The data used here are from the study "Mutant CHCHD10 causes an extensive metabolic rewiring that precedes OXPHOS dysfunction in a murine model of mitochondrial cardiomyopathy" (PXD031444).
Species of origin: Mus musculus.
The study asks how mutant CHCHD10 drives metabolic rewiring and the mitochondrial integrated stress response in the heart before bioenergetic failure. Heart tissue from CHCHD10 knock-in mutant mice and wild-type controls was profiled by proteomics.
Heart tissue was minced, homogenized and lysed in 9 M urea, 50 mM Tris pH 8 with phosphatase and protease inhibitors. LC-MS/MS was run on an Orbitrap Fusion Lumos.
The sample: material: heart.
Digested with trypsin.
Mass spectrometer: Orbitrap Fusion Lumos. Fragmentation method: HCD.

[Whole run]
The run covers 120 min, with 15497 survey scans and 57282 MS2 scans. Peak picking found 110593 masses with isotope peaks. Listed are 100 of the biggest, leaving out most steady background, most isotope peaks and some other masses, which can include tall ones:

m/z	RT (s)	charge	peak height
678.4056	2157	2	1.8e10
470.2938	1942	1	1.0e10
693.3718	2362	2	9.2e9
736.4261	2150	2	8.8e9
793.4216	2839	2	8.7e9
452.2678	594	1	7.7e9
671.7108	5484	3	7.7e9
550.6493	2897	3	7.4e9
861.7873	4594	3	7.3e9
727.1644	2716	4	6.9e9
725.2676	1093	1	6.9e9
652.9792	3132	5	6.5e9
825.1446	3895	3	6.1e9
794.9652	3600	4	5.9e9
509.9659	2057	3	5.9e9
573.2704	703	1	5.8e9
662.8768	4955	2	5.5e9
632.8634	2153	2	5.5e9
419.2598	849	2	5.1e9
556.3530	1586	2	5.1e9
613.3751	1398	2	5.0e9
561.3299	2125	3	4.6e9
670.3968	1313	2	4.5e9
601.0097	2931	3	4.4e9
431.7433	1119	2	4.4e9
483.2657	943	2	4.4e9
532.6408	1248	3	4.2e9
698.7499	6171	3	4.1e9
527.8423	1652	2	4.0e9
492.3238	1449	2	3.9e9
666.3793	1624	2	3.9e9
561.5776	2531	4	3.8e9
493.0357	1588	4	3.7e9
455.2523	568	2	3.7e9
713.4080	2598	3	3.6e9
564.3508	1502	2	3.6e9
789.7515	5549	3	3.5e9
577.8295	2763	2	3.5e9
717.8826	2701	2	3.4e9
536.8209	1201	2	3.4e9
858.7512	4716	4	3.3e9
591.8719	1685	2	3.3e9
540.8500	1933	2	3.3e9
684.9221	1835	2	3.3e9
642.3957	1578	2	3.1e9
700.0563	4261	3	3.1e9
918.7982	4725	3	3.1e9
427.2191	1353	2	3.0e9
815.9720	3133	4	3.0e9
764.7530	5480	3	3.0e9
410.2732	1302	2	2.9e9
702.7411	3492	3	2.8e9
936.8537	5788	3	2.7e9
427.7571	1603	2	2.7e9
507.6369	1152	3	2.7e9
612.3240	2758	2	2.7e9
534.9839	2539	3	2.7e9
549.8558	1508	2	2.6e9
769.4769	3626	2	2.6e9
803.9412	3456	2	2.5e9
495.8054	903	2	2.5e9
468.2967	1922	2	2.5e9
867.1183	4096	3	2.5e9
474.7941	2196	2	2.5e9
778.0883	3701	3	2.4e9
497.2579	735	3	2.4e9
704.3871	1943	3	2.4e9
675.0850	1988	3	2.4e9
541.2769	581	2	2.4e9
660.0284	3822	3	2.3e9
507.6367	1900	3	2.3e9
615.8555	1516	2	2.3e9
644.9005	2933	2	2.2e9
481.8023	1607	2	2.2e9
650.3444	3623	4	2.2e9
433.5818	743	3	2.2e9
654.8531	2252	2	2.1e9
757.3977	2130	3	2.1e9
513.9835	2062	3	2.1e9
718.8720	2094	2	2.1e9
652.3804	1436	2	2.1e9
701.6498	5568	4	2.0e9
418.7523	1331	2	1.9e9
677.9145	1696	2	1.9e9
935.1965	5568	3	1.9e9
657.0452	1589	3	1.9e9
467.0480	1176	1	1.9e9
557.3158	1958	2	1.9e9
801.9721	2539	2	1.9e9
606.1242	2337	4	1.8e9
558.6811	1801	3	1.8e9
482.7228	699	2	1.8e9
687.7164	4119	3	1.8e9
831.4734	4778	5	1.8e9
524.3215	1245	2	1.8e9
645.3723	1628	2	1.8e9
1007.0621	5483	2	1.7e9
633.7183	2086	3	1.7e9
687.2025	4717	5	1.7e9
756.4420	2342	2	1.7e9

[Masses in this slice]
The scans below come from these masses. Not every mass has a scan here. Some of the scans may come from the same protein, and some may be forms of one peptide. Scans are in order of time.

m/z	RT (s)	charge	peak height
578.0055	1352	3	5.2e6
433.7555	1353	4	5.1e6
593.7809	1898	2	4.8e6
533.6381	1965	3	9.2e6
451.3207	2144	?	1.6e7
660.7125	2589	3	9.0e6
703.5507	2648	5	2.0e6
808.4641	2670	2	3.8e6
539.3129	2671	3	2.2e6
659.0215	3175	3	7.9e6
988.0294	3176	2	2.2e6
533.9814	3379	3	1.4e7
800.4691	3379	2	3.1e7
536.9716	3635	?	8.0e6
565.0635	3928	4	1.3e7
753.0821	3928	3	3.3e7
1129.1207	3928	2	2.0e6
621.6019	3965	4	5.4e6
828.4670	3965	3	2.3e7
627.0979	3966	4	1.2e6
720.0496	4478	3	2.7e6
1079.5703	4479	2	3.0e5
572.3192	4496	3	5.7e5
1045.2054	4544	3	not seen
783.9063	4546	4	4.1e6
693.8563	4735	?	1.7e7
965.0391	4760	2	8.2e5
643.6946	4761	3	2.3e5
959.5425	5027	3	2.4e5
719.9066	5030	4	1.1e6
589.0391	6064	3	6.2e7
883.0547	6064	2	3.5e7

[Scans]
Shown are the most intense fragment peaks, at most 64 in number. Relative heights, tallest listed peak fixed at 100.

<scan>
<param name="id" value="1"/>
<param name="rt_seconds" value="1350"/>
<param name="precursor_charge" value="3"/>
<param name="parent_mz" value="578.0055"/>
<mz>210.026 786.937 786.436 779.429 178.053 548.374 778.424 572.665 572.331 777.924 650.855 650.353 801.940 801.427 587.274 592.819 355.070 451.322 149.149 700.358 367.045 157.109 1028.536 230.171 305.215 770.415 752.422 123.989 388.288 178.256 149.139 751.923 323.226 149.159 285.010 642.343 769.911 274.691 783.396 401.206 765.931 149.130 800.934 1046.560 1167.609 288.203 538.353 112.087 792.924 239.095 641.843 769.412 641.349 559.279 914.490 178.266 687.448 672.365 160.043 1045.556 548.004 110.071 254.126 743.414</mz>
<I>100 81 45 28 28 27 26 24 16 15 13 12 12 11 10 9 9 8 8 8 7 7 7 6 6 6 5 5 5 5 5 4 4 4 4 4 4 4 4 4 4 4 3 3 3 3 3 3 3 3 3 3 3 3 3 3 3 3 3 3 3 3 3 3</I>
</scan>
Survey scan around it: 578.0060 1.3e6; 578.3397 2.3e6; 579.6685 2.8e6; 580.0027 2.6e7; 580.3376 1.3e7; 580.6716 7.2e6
Candidate: RGC(+57.02)GGVITLNRPK(+304.21) - almost certain, 99%
From: 3-hydroxyisobutyryl-CoA hydrolase, mitochondrial (Hibch, Q8QZS1)
Marked peaks: imm(R-NH3) (112.087) | y2^2 (274.691) | whole tag (305.215) | b8^2 (401.206) | y1 (451.322) | y2 (548.374) | a6 (559.279) | p-NH3^3 (572.331) | p-NH3^3 isotope (572.665) | b6 (587.274) | b11^2 (592.819) | b12^2 (641.349) | a7 (672.365) | y3-NH3 (687.448) | b7 (700.358) | b8-H2O (783.396) | b9 (914.490) | b10 (1028.536) | b11-NH3 (1167.609)

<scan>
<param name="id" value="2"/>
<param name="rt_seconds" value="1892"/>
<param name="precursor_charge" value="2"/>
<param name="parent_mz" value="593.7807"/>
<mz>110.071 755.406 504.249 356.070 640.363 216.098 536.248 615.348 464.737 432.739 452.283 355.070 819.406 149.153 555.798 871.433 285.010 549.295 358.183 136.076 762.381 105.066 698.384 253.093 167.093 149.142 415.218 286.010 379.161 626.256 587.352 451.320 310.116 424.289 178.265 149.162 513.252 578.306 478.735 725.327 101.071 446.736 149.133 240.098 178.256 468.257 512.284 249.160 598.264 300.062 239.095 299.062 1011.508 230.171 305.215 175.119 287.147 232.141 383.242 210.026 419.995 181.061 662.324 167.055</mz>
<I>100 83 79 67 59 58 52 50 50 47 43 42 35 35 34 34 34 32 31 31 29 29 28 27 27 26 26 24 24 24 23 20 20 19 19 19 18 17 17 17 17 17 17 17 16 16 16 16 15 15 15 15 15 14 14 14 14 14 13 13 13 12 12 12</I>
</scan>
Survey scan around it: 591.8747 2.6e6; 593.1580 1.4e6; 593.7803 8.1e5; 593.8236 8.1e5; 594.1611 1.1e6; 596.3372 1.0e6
Candidate: (+304.21)-FYM(+15.99)GHDP - almost certain, 98%
From: NADH dehydrogenase [ubiquinone] 1 alpha subcomplex subunit 6 (Ndufa6, Q9CQZ5)
Marked peaks: imm(H) (110.071) | imm(Y) (136.076) | whole tag (305.215) | GHD internal (310.116) | a1 (424.289) | b1 (452.283) | b5^2 (478.735) | b6^2 (536.248) | a2 (587.352) | b2 (615.348) | b3-CH4SO (698.384) | b4-CH4SO (755.406) | b3 (762.381) | b4 (819.406)

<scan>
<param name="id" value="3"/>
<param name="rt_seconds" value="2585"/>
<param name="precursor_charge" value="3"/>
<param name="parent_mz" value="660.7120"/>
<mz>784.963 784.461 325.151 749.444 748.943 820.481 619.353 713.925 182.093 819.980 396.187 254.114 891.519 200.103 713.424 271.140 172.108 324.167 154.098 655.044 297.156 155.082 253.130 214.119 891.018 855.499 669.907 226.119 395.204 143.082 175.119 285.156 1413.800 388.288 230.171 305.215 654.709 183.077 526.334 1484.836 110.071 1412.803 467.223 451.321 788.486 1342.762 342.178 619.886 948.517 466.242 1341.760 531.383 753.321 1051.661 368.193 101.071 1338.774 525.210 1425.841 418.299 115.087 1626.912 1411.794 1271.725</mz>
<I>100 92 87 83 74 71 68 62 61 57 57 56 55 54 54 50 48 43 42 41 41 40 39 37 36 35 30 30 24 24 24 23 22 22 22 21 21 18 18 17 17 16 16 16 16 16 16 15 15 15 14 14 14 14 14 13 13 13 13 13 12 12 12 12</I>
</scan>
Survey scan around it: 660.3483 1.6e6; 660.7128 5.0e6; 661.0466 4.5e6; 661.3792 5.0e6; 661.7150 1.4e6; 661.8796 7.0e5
Candidate: QAAAAAASTSVK(+304.21)PIFSR - almost certain, 99%
From: NADH dehydrogenase [ubiquinone] 1 alpha subcomplex subunit 6 (Ndufa6, Q9CQZ5)
Marked peaks: a1 (101.071) | AA-CO internal (115.087) | AA internal (143.082) | a2 (172.108) | y1 (175.119) | b2-H2O (182.093) | b2-NH3 (183.077) | b2 (200.103) | AAA internal (214.119) | b3-H2O (253.130) | b3-NH3 (254.114) | b3 (271.140) | AAAA internal (285.156) | whole tag (305.215) | b4-H2O (324.167) | b4-NH3 (325.151) | b4 (342.178) | b5-H2O (395.204) | b5-NH3 (396.187) | b6-H2O (466.242) | b6-NH3 (467.223) | y6^2 (526.334) | y5 (619.353) | p-H2O^3 (654.709) | p-H2O^3 isotope (655.044) | y9^2 (669.907) | y10^2 (713.424) | y10^2 isotope (713.925) | y11^2 (748.943) | y11^2 isotope (749.444) | y12^2 (784.461) | y12^2 isotope (784.963) | y13^2 (819.980) | y13^2 isotope (820.481) | y14^2 (855.499) | y15^2 (891.018) | y15^2 isotope (891.519) | y6 (1051.661) | y10 (1425.841)

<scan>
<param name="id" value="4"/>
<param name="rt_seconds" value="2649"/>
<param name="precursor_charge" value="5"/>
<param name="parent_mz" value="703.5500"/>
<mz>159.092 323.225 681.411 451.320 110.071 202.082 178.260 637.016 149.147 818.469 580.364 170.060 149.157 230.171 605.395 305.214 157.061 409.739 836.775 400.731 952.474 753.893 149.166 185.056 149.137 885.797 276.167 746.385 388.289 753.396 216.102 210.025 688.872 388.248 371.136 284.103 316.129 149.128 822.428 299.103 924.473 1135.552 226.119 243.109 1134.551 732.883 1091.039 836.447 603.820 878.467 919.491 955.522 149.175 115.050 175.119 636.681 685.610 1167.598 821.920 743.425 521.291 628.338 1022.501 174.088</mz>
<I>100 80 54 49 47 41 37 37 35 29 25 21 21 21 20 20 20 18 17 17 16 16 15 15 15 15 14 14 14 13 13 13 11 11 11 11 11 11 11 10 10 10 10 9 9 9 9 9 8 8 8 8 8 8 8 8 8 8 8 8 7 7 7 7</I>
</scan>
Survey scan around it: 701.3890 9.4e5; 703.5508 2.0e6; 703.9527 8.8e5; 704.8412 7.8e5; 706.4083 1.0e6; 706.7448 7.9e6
Candidate: (+304.21)-SNWEAGNTFTC(+57.02)SVLHEGLHNHHTEK(+304.21) - highly likely, 90%
From: Ig gamma-1 chain C region, membrane-bound form (Ighg1, P01869)
Marked peaks: imm(H) (110.071) | imm(W) (159.092) | AGN internal (243.109) | whole tag (305.214) | y4-H2O^2 (400.731) | y4^2 (409.739) | y1 (451.320) | y2 (580.364) | y7^2 (603.820) | y3 (681.411) | y9^2 (688.872) | y10^2 (753.396) | y10^2 isotope (753.893) | y4 (818.469) | y11^2 (821.920) | y11^2 isotope (822.428) | y12^2 (878.467) | y13-NH3^2 (919.491) | y5 (955.522)

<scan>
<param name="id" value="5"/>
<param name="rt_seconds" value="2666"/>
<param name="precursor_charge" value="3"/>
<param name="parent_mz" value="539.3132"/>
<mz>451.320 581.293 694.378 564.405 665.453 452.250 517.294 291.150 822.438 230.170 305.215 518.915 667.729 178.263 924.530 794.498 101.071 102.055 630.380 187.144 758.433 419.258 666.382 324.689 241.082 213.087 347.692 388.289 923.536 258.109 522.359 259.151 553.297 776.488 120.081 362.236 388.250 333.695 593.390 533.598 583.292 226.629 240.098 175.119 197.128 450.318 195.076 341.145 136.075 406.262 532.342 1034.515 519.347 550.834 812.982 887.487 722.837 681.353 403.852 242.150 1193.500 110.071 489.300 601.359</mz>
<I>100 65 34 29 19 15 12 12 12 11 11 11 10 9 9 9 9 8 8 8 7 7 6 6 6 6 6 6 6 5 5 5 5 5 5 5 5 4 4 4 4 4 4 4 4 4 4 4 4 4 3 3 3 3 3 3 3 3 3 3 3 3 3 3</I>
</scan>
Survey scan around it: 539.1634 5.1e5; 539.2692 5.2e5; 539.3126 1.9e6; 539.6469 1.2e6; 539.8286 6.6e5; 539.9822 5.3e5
Candidate: (+304.21)-M(+15.99)ELQETIK(+304.21) - almost certain, 99%
From: NADH dehydrogenase [ubiquinone] 1 alpha subcomplex subunit 6 (Ndufa6, Q9CQZ5)
Marked peaks: imm(Q) (101.071) | imm(E) (102.055) | QE-H2O internal (240.098) | LQ internal (242.150) | QE internal (258.109) | whole tag (305.215) | y1 (451.320) | b1 (452.250) | b2-CH4SO (517.294) | a2 (553.297) | y2 (564.405) | b2 (581.293) | b3-CH4SO (630.380) | y3 (665.453) | a3 (666.382) | b3 (694.378) | b4-CH4SO (758.433) | y4-H2O (776.488) | y4 (794.498) | b4 (822.438) | b6-H2O (1034.515)

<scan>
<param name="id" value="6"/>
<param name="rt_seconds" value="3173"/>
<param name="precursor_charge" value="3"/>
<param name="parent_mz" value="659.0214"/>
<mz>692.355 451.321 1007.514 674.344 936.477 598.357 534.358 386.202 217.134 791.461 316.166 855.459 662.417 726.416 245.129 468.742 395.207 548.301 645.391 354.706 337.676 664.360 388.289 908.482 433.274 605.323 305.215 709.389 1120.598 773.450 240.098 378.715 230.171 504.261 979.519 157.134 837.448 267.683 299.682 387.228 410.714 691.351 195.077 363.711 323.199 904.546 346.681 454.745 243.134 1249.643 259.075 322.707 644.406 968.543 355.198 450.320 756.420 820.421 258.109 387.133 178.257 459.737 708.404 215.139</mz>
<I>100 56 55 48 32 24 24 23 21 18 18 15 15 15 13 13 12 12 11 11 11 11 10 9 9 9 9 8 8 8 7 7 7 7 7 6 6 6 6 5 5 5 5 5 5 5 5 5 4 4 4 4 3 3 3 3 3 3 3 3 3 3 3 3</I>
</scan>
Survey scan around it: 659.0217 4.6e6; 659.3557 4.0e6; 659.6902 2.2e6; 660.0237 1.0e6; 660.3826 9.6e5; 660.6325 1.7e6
Candidate: (+304.21)-QDGSPFAIEQM(+15.99)K(+304.21) - almost certain, 99%
From: 3-hydroxyisobutyryl-CoA hydrolase, mitochondrial (Hibch, Q8QZS1)
Marked peaks: IE-CO internal (215.139) | PF-CO internal (217.134) | EQ-H2O internal (240.098) | IE internal (243.134) | PF internal (245.129) | EQ internal (258.109) | y2-CH4SO^2 (267.683) | y2^2 (299.682) | whole tag (305.215) | PFA internal (316.166) | y3-NH3^2 (355.198) | y3^2 (363.711) | b1 (433.274) | y1 (451.321) | y2-CH4SO (534.358) | b2 (548.301) | y2 (598.357) | b3 (605.323) | y3-CH4SO (662.417) | a4 (664.360) | b4-H2O (674.344) | b4 (692.355) | y3-H2O (708.404) | y3-NH3 (709.389) | y3 (726.416) | y4-CH4SO (791.461) | y4-H2O (837.448) | y4 (855.459) | y5-CH4SO (904.546) | a6 (908.482) | b6 (936.477) | y5 (968.543) | a7 (979.519) | b7 (1007.514) | b8 (1120.598) | b9 (1249.643)

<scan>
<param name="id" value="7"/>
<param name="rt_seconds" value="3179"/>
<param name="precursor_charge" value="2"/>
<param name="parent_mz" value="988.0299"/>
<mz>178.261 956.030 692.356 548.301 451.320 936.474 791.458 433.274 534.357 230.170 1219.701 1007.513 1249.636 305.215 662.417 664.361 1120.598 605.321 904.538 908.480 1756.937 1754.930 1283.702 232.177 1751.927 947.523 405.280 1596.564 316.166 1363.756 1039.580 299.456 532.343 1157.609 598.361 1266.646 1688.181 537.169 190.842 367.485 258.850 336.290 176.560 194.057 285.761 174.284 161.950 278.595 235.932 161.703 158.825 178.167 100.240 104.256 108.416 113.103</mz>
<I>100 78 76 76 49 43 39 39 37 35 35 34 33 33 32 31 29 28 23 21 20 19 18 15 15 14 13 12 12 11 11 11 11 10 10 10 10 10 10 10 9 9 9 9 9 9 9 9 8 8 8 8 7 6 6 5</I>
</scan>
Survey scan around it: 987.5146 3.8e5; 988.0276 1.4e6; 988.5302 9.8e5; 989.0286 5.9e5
The same neutral mass as scan 6, in a different charge state and at about the same time. The peaks in common include scan 6's b3, b4, b6, b7, b8, b9, y1 and y2.
Candidate: (+304.21)-QDGSPFAIEQM(+15.99)K(+304.21) - almost certain, 99%
From: 3-hydroxyisobutyryl-CoA hydrolase, mitochondrial (Hibch, Q8QZS1)
Marked peaks: whole tag (305.215) | PFA internal (316.166) | a1 (405.280) | b1 (433.274) | y1 (451.320) | y2-CH4SO (534.357) | b2 (548.301) | y2 (598.361) | b3 (605.321) | y3-CH4SO (662.417) | a4 (664.361) | b4 (692.356) | y4-CH4SO (791.458) | y5-CH4SO (904.538) | a6 (908.480) | b6 (936.474) | p-CH4SO^2 (956.030) | b7 (1007.513) | y6 (1039.580) | b8 (1120.598) | y8-CH4SO (1219.701) | b9 (1249.636) | y8 (1283.702) | y10-CH4SO (1363.756)

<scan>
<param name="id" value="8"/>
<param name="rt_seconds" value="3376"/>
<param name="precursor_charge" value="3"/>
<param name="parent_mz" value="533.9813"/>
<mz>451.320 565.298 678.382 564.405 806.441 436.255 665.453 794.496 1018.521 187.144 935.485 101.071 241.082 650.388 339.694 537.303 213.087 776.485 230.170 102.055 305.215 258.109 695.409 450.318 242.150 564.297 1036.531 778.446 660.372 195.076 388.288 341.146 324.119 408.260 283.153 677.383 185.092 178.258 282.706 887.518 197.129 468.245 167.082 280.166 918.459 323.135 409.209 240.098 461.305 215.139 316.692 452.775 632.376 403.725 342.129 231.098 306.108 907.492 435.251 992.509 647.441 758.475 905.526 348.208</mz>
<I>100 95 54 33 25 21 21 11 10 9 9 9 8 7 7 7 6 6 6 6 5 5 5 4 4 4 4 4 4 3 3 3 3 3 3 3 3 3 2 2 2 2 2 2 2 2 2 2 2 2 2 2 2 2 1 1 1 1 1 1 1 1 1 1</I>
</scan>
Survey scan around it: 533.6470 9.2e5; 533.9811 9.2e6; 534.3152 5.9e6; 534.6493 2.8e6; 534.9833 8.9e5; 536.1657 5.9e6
Relative to scan 5, this peptide measures about 16.00 Da lighter. Shared peaks include scan 5's y1, y2, y3 and y4. Shifted by that mass: that scan's b1 to 436.255, b2 to 565.298, b3 to 678.382, b4 to 806.441.
Candidate: (+304.21)-MELQETIK(+304.21) - almost certain, 99%
From: NADH dehydrogenase [ubiquinone] 1 alpha subcomplex subunit 6 (Ndufa6, Q9CQZ5)
Marked peaks: imm(Q) (101.071) | imm(E) (102.055) | TI-CO internal (187.144) | TI-H2O internal (197.129) | ET-H2O internal (213.087) | TI internal (215.139) | ET internal (231.098) | QE-H2O internal (240.098) | LQ internal (242.150) | QE internal (258.109) | y2^2 (282.706) | whole tag (305.215) | a1 (408.260) | b1 (436.255) | y1 (451.320) | y5-H2O^2 (452.775) | a2 (537.303) | y2 (564.405) | b2 (565.298) | y3-H2O (647.441) | a3 (650.388) | b3-H2O (660.372) | y3 (665.453) | b3 (678.382) | y4-H2O (776.485) | a4 (778.446) | y4 (794.496) | b4 (806.441) | y5-NH3 (905.526) | a5 (907.492) | b5-NH3 (918.459) | b5 (935.485) | b6-H2O (1018.521) | b6 (1036.531)

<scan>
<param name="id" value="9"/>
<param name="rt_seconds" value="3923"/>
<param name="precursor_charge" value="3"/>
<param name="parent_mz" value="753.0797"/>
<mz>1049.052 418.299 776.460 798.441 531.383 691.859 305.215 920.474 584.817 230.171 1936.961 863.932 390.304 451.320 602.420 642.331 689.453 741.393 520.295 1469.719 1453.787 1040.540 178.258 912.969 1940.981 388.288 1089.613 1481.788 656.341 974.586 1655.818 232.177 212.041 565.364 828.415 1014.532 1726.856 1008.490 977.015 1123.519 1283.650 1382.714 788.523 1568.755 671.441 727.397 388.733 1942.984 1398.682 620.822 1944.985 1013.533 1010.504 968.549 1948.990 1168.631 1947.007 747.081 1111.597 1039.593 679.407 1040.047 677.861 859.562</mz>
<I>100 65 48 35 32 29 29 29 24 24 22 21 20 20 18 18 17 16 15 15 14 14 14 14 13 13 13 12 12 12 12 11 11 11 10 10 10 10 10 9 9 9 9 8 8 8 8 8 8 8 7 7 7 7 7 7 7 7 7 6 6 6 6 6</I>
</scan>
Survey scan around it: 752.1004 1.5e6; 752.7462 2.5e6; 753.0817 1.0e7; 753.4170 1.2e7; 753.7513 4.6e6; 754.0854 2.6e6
Candidate: (+304.21)-LLMQGSFSVWTDHK(+304.21) - highly likely, 90%
From: Guanine nucleotide exchange factor DBS (Mcf2l, Q64096)
Marked peaks: whole tag (305.215) | a1 (390.304) | b1 (418.299) | y1 (451.320) | b2 (531.383) | p-H2O^3 (747.081) | y12^2 (863.932) | y13^2 (920.474) | b8 (1168.631) | b10 (1453.787) | y12 (1726.856)

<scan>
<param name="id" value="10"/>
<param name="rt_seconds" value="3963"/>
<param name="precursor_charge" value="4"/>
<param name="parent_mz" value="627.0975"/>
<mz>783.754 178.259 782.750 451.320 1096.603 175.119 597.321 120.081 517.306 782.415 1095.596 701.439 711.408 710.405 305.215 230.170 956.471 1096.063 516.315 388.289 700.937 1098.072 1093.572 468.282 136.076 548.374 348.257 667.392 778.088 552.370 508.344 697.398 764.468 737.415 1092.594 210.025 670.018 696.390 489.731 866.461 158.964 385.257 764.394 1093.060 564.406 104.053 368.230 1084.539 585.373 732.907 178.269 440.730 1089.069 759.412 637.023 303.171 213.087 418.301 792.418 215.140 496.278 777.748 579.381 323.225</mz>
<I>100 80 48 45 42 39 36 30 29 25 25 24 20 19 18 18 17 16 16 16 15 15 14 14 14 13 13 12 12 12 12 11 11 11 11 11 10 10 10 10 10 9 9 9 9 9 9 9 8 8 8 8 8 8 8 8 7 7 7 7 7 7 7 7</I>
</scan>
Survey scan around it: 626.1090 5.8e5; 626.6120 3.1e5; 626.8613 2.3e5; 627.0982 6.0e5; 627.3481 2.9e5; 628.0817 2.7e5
Candidate: no confident match

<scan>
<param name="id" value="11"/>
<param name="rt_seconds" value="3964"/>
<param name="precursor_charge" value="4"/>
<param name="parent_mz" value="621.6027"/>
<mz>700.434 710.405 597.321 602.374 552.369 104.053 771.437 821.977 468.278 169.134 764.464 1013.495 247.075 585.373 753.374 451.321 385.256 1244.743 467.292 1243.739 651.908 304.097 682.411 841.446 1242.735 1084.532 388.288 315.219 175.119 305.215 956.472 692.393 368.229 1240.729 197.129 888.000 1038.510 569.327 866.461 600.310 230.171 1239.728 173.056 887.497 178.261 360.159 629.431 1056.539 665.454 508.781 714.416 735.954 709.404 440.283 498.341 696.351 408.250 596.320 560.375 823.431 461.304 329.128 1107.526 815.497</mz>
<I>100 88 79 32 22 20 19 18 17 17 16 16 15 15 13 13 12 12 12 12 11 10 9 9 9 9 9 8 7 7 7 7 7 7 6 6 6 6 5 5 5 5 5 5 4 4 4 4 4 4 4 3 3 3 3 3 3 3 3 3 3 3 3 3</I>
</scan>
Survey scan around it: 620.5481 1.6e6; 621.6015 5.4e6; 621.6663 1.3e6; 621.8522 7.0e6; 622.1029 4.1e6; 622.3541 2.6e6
Candidate: (+304.21)-YEIMDGAPVK(+304.21)GESIPIR - almost certain, 99%
From: Vacuolar protein sorting-associated protein 26A (Vps26a, P40336)
Marked peaks: imm(M) (104.053) | PV-CO internal (169.134) | DG internal (173.056) | y1 (175.119) | PV internal (197.129) | MD internal (247.075) | MDG internal (304.097) | whole tag (305.215) | IMD internal (360.159) | y3-NH3 (368.229) | y3 (385.256) | a1 (440.283) | y10^3 (467.292) | b1 (468.278) | y4 (498.341) | a2 (569.327) | y5 (585.373) | b2 (597.321) | y8^2 (602.374) | PVK(+304.21) internal (629.431) | y9^2 (651.908) | a3 (682.411) | b3-H2O (692.393) | y10^2 (700.434) | b3 (710.405) | y6 (714.416) | y11^2 (735.954) | y12^2 (764.464) | y7 (771.437) | PVK(+304.21)GE internal (815.497) | y13^2 (821.977) | b4-H2O (823.431) | b4 (841.446) | y14^2 (887.497) | y14^2 isotope (888.000) | b5 (956.472) | b6 (1013.495) | a7 (1056.539) | b7 (1084.532)

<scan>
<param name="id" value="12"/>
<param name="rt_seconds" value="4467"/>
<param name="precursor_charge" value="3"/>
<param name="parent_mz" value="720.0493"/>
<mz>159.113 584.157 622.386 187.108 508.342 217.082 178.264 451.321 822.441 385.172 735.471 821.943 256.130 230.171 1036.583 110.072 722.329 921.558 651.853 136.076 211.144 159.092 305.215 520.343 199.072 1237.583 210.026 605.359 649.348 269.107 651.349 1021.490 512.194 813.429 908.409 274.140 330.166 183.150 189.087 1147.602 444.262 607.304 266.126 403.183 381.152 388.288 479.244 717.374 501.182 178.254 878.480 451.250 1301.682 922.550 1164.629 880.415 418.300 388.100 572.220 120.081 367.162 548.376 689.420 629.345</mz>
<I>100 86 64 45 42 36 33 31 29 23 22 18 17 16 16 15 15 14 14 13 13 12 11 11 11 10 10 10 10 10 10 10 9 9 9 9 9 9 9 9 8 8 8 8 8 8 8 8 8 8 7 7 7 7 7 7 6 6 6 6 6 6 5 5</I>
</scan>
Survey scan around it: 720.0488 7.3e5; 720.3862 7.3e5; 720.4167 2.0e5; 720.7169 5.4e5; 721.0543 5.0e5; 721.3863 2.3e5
Candidate: SVSELPIMHQDWLNGK(+304.21) - almost certain, 99%
From: Ig gamma-1 chain C region, membrane-bound form (Ighg1, P01869)
Marked peaks: imm(H) (110.072) | imm(W) (159.092) | a2 (159.113) | LP-CO internal (183.150) | b2 (187.108) | SE-CO internal (189.087) | SE-H2O internal (199.072) | LP internal (211.144) | SE internal (217.082) | b3-H2O (256.130) | HQ internal (266.126) | MH internal (269.107) | b3 (274.140) | whole tag (305.215) | SEL internal (330.166) | HQD internal (381.152) | b4-H2O (385.172) | b4 (403.183) | y1 (451.321) | PIMH internal (479.244) | y2 (508.342) | MHQD internal (512.194) | y3-NH3 (605.359) | PIMHQ internal (607.304) | y3 (622.386) | y8^2 (651.349) | y8^2 isotope (651.853) | PIMHQD internal (722.329) | y4 (735.471) | y11-NH3^2 (813.429) | y11^2 (821.943) | y11^2 isotope (822.441) | y12^2 (878.480) | y5 (921.558) | y6 (1036.583) | y7-NH3 (1147.602) | y7 (1164.629) | b11 (1237.583) | y8 (1301.682)

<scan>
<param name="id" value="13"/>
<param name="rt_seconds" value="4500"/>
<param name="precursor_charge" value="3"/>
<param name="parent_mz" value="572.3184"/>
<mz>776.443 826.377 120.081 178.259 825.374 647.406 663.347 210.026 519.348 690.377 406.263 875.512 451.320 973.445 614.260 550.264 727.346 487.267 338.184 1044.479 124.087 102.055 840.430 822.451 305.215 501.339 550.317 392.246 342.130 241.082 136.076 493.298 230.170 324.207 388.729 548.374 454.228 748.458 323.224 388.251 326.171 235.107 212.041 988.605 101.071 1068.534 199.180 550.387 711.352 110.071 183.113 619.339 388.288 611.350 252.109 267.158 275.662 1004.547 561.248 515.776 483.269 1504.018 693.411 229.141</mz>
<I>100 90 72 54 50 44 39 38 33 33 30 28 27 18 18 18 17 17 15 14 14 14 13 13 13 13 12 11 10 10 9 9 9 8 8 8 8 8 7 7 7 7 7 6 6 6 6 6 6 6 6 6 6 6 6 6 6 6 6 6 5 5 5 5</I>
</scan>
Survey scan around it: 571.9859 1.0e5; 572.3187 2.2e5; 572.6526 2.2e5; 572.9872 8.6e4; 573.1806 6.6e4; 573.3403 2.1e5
Candidate: (+304.21)-TLQEVLIM(+15.99)EYR - almost certain, 99%
From: 3-hydroxyisobutyryl-CoA hydrolase, mitochondrial (Hibch, Q8QZS1)
Marked peaks: imm(Q) (101.071) | imm(E) (102.055) | imm(Y) (136.076) | whole tag (305.215) | y2 (338.184) | b1 (406.263) | b2-H2O (501.339) | b2 (519.348) | y4-CH4SO (550.264) | y4 (614.260) | b3 (647.406) | y5-CH4SO (663.347) | y5 (727.346) | a4 (748.458) | b4 (776.443) | y6 (840.430) | b5 (875.512) | b6 (988.605) | y8-CH4SO (1004.547) | y8 (1068.534)

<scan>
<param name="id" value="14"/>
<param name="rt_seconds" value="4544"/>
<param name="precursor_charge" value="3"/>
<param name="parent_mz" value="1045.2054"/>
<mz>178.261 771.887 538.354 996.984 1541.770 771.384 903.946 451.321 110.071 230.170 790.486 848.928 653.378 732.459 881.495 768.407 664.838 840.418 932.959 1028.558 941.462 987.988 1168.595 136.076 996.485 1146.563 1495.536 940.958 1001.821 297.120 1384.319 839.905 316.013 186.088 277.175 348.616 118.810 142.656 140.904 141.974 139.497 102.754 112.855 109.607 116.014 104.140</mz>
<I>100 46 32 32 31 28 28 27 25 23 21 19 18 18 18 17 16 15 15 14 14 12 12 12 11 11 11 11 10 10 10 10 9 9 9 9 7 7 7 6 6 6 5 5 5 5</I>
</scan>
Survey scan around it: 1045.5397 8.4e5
Candidate: (+304.21)-TREYFYYVDHQGQLFLDDSK(+304.21) via the M+1 peak - almost certain, 99%
From: UPF0598 protein C8orf82 homolog (Q8VE95)
Marked peaks: imm(H) (110.071) | imm(Y) (136.076) | y1 (451.321) | y2 (538.354) | y3 (653.378) | y4 (768.407) | b9^2 (771.384) | b9^2 isotope (771.887) | b10^2 (839.905) | y5 (881.495) | b11^2 (903.946) | b13^2 (996.485) | b13^2 isotope (996.984) | y6 (1028.558) | b9 (1541.770)

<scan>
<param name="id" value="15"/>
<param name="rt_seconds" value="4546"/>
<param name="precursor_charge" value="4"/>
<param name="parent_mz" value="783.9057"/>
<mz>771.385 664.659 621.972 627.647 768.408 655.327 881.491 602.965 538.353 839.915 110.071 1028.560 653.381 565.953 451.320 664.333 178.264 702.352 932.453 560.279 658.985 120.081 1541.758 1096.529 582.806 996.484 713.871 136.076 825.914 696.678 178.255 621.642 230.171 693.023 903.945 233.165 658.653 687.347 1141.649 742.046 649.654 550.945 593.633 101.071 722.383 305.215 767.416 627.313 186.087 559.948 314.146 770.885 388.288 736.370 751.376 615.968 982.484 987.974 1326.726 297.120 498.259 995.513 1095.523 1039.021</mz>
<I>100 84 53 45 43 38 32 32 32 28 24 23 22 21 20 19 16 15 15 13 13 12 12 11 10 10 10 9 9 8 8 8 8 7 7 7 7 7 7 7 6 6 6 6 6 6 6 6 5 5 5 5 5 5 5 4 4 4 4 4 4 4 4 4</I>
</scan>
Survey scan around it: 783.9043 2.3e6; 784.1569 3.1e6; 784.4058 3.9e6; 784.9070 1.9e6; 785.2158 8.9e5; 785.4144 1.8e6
Candidate: (+304.21)-TREYFYYVDHQGQLFLDDSK(+304.21) - almost certain, 99%
From: UPF0598 protein C8orf82 homolog (Q8VE95)
Marked peaks: imm(Q) (101.071) | imm(H) (110.071) | imm(F) (120.081) | imm(Y) (136.076) | QG internal (186.087) | whole tag (305.215) | QGQ internal (314.146) | y1 (451.320) | y2 (538.353) | b10^3 (560.279) | b6^2 (582.806) | b11^3 (602.965) | b12^3 (621.972) | y3 (653.381) | b7-H2O^2 (655.327) | b7^2 (664.333) | b13^3 (664.659) | b14^3 (702.352) | b8^2 (713.871) | b15^3 (751.376) | y4 (768.408) | b9^2 (771.385) | b10^2 (839.915) | y5 (881.491) | b11^2 (903.945) | b12^2 (932.453) | b13-NH3^2 (987.974) | b13^2 (996.484) | y6 (1028.560) | y7 (1141.649) | y9 (1326.726) | b9 (1541.758)

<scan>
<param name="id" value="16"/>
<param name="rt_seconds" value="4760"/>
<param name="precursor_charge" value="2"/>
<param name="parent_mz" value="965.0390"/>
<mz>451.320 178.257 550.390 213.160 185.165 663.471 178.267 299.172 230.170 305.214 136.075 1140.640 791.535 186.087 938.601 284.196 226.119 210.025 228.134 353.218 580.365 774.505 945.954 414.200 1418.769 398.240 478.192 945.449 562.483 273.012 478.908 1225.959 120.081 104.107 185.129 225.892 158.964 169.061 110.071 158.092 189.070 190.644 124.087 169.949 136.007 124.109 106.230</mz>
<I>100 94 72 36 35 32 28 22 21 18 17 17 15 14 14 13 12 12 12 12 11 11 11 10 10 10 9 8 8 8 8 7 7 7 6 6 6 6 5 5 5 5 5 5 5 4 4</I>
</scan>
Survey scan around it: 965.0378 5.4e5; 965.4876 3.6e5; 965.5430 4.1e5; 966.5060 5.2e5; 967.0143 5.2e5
Candidate: VIANLDYSDFQIVK(+304.21) - almost certain, 99%
From: Acylphosphatase-1 (Acyp1, P56376)
Marked peaks: imm(F) (120.081) | imm(Y) (136.075) | AN-CO internal (158.092) | IA internal (185.129) | a2 (185.165) | AN internal (186.087) | b2 (213.160) | NL internal (228.134) | b3 (284.196) | IAN internal (299.172) | whole tag (305.214) | b4 (398.240) | ANLD internal (414.200) | y1 (451.320) | SDFQ internal (478.192) | y2 (550.390) | y3 (663.471) | y4-NH3 (774.505) | y4 (791.535) | y5 (938.601)

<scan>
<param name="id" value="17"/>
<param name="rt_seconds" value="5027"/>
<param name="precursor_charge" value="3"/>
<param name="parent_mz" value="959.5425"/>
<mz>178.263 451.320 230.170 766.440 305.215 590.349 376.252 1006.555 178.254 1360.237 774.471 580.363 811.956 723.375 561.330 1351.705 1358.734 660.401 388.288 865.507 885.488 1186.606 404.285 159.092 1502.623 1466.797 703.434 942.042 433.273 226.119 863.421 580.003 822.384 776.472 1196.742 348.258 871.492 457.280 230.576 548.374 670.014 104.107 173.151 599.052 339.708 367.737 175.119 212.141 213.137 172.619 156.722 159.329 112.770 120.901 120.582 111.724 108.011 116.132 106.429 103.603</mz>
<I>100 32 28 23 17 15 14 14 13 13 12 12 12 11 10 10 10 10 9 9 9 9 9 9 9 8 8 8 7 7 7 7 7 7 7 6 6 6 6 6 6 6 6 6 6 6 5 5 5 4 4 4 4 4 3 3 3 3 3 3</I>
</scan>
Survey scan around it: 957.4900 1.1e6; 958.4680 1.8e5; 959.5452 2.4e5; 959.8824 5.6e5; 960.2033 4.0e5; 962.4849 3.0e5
Candidate: (+304.21)-AGGAVSGEEK(+304.21)QFLEVWEK(+304.21) - almost certain, 99%
From: Acylamino-acid-releasing enzyme (Apeh, Q8R146)
Marked peaks: imm(W) (159.092) | whole tag (305.215) | a1 (348.258) | b1 (376.252) | b2 (433.273) | y1 (451.320) | b4 (561.330) | y2 (580.363) | b5 (660.401) | y3 (766.440) | b11^2 (811.956) | y4 (865.507) | b12^2 (885.488) | b13^2 (942.042) | b14^2 (1006.555)

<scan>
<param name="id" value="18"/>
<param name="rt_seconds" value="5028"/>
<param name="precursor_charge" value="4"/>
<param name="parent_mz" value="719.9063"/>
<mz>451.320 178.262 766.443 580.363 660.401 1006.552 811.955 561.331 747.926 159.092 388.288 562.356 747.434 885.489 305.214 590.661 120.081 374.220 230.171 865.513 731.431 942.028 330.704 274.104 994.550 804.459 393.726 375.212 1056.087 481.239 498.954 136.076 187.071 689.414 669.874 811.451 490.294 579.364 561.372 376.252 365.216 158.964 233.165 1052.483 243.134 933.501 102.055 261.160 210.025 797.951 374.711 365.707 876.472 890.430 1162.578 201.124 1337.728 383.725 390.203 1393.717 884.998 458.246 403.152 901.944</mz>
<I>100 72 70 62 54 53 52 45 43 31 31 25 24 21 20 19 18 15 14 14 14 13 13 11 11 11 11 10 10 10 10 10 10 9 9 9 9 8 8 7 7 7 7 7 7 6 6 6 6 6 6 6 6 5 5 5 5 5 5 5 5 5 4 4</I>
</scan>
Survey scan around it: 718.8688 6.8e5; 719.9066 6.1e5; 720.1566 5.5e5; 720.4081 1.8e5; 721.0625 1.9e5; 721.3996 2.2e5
Same neutral mass as scan 17, in a different charge state and at about the same time. Recurring here: that scan's b11^2, b12^2, b13^2, b14^2, y1, y2, y3 and y4.
Candidate: (+304.21)-AGGAVSGEEK(+304.21)QFLEVWEK(+304.21) - almost certain, 99%
From: Acylamino-acid-releasing enzyme (Apeh, Q8R146)
Marked peaks: imm(E) (102.055) | imm(F) (120.081) | imm(W) (159.092) | GE internal (187.071) | FL-CO internal (233.165) | LE internal (243.134) | FL internal (261.160) | SGE internal (274.104) | whole tag (305.214) | y3-NH3^2 (375.212) | b1 (376.252) | y3^2 (383.725) | FLE internal (390.203) | y1 (451.320) | b3 (490.294) | b4 (561.331) | K(+304.21)Q internal (561.372) | y2-H2O (562.356) | y2 (580.363) | b5 (660.401) | b6 (747.434) | b10^2 (747.926) | y3 (766.443) | b7 (804.459) | b11^2 (811.955) | y4 (865.513) | b12^2 (885.489) | b8 (933.501) | b13^2 (942.028) | y5 (994.550) | b14^2 (1006.552) | b15^2 (1056.087)

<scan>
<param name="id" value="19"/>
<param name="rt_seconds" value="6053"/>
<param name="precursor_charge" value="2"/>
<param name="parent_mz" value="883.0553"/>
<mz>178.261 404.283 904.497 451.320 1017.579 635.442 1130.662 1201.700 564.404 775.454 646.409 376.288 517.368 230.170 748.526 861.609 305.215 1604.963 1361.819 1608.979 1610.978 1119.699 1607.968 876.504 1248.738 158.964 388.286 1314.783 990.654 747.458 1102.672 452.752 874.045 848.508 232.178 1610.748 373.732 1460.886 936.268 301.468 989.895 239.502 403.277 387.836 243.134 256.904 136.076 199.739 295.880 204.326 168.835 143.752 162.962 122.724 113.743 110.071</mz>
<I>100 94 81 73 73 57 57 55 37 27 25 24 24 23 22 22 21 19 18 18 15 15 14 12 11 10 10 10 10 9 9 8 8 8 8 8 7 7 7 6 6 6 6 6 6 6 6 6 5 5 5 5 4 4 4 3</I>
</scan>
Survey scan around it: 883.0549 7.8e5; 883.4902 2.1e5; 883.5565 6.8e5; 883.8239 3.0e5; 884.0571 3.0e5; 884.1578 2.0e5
Candidate: (+304.21)-VLEEELLALK(+304.21) - almost certain, 99%
From: 3-hydroxyisobutyryl-CoA hydrolase, mitochondrial (Hibch, Q8QZS1)
Marked peaks: LE internal (243.134) | whole tag (305.215) | a1 (376.288) | b1 (404.283) | y1 (451.320) | b2 (517.368) | y2 (564.404) | y3 (635.442) | b3 (646.409) | a4 (747.458) | y4 (748.526) | b4 (775.454) | y5 (861.609) | p-H2O^2 (874.045) | a5 (876.504) | b5 (904.497) | y6 (990.654) | b6 (1017.579) | y7-NH3 (1102.672) | y7 (1119.699) | b7 (1130.662) | b8 (1201.700) | y8 (1248.738) | b9 (1314.783) | y9 (1361.819)

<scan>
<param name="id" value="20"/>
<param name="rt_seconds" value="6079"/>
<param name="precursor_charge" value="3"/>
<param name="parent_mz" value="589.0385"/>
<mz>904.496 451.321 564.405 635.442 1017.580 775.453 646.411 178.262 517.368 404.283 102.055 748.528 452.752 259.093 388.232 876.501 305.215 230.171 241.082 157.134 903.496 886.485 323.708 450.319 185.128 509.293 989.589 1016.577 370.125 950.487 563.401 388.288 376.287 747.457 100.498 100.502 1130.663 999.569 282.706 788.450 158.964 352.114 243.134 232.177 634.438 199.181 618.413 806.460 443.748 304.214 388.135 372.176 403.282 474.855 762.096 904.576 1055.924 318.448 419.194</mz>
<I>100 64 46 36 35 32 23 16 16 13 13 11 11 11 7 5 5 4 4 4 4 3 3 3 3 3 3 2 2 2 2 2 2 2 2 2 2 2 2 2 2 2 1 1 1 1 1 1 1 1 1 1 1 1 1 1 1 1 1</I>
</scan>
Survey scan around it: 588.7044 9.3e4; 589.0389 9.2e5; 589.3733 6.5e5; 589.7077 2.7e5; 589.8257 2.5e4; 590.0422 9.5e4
The same neutral mass as scan 19, at another charge and at about the same time. Shared peaks include scan 19's b4, b5, b6, b7, y1, y2, y3 and y4.
Candidate: (+304.21)-VLEEELLALK(+304.21) - almost certain, 99%
From: 3-hydroxyisobutyryl-CoA hydrolase, mitochondrial (Hibch, Q8QZS1)
Marked peaks: imm(E) (102.055) | LA-CO internal (157.134) | LA internal (185.128) | EE-H2O internal (241.082) | LE internal (243.134) | EE internal (259.093) | y2^2 (282.706) | whole tag (305.215) | EEE-H2O internal (370.125) | LEE internal (372.176) | a1 (376.287) | EEE internal (388.135) | b1 (404.283) | y1 (451.321) | b2 (517.368) | y2 (564.405) | a3 (618.413) | y3 (635.442) | b3 (646.411) | a4 (747.457) | y4 (748.528) | b4 (775.453) | a5 (876.501) | b5-H2O (886.485) | b5 (904.496) | a6 (989.589) | b6-H2O (999.569) | b6 (1017.580) | b7 (1130.663)

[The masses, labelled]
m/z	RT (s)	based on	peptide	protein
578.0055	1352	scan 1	RGC(+57.02)GGVITLNRPK(+304.21)	Hibch
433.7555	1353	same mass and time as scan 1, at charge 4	RGC(+57.02)GGVITLNRPK(+304.21)	Hibch
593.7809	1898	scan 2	(+304.21)-FYM(+15.99)GHDP	Ndufa6
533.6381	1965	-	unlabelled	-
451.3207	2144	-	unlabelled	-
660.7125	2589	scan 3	QAAAAAASTSVK(+304.21)PIFSR	Ndufa6
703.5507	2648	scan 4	(+304.21)-SNWEAGNTFTC(+57.02)SVLHEGLHNHHTEK(+304.21)	Ighg1
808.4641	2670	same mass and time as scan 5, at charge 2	(+304.21)-M(+15.99)ELQETIK(+304.21)	Ndufa6
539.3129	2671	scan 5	(+304.21)-M(+15.99)ELQETIK(+304.21)	Ndufa6
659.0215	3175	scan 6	(+304.21)-QDGSPFAIEQM(+15.99)K(+304.21)	Hibch
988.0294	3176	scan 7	(+304.21)-QDGSPFAIEQM(+15.99)K(+304.21)	Hibch
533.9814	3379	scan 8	(+304.21)-MELQETIK(+304.21)	Ndufa6
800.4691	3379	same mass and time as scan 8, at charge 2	(+304.21)-MELQETIK(+304.21)	Ndufa6
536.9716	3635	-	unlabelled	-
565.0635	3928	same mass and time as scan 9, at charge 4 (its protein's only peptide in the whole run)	(+304.21)-LLMQGSFSVWTDHK(+304.21)	Mcf2l (rests on one peptide)
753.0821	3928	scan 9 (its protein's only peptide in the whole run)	(+304.21)-LLMQGSFSVWTDHK(+304.21)	Mcf2l (rests on one peptide)
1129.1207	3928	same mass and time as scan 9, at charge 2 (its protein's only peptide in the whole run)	(+304.21)-LLMQGSFSVWTDHK(+304.21)	Mcf2l (rests on one peptide)
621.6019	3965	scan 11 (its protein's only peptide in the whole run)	(+304.21)-YEIMDGAPVK(+304.21)GESIPIR	Vps26a (rests on one peptide)
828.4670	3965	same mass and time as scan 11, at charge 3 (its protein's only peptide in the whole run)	(+304.21)-YEIMDGAPVK(+304.21)GESIPIR	Vps26a (rests on one peptide)
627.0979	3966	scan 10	unlabelled	-
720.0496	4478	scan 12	SVSELPIMHQDWLNGK(+304.21)	Ighg1
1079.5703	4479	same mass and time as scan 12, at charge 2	SVSELPIMHQDWLNGK(+304.21)	Ighg1
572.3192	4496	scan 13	(+304.21)-TLQEVLIM(+15.99)EYR	Hibch
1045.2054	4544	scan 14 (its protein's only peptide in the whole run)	(+304.21)-TREYFYYVDHQGQLFLDDSK(+304.21) via the M+1 peak	UPF0598 protein C8orf82 homolog (Q8VE95) (rests on one peptide)
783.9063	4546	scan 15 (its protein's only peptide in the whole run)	(+304.21)-TREYFYYVDHQGQLFLDDSK(+304.21)	UPF0598 protein C8orf82 homolog (Q8VE95) (rests on one peptide)
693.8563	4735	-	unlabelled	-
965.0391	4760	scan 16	VIANLDYSDFQIVK(+304.21)	Acyp1
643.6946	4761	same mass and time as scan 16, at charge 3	VIANLDYSDFQIVK(+304.21)	Acyp1
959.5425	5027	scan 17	(+304.21)-AGGAVSGEEK(+304.21)QFLEVWEK(+304.21)	Apeh
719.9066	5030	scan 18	(+304.21)-AGGAVSGEEK(+304.21)QFLEVWEK(+304.21)	Apeh
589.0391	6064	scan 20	(+304.21)-VLEEELLALK(+304.21)	Hibch
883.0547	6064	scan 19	(+304.21)-VLEEELLALK(+304.21)	Hibch

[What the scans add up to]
- Scans 1, 6, 7, 13, 19 and 20: 4 peptides of 3-hydroxyisobutyryl-CoA hydrolase, mitochondrial (Hibch, Q8QZS1). These scans cover residues 42-54, 223-232, 285-296 and 320-330 of its 385 residues.
- Scans 2, 3, 5 and 8: 3 peptides of NADH dehydrogenase [ubiquinone] 1 alpha subcomplex subunit 6 (Ndufa6, Q9CQZ5). These scans cover residues 10-26, 91-98 and 125-131 of its 131 residues.
- Scans 4 and 12: 2 peptides of Ig gamma-1 chain C region, membrane-bound form (Ighg1, P01869). These scans cover residues 179-194 and 292-316 of its 393 residues.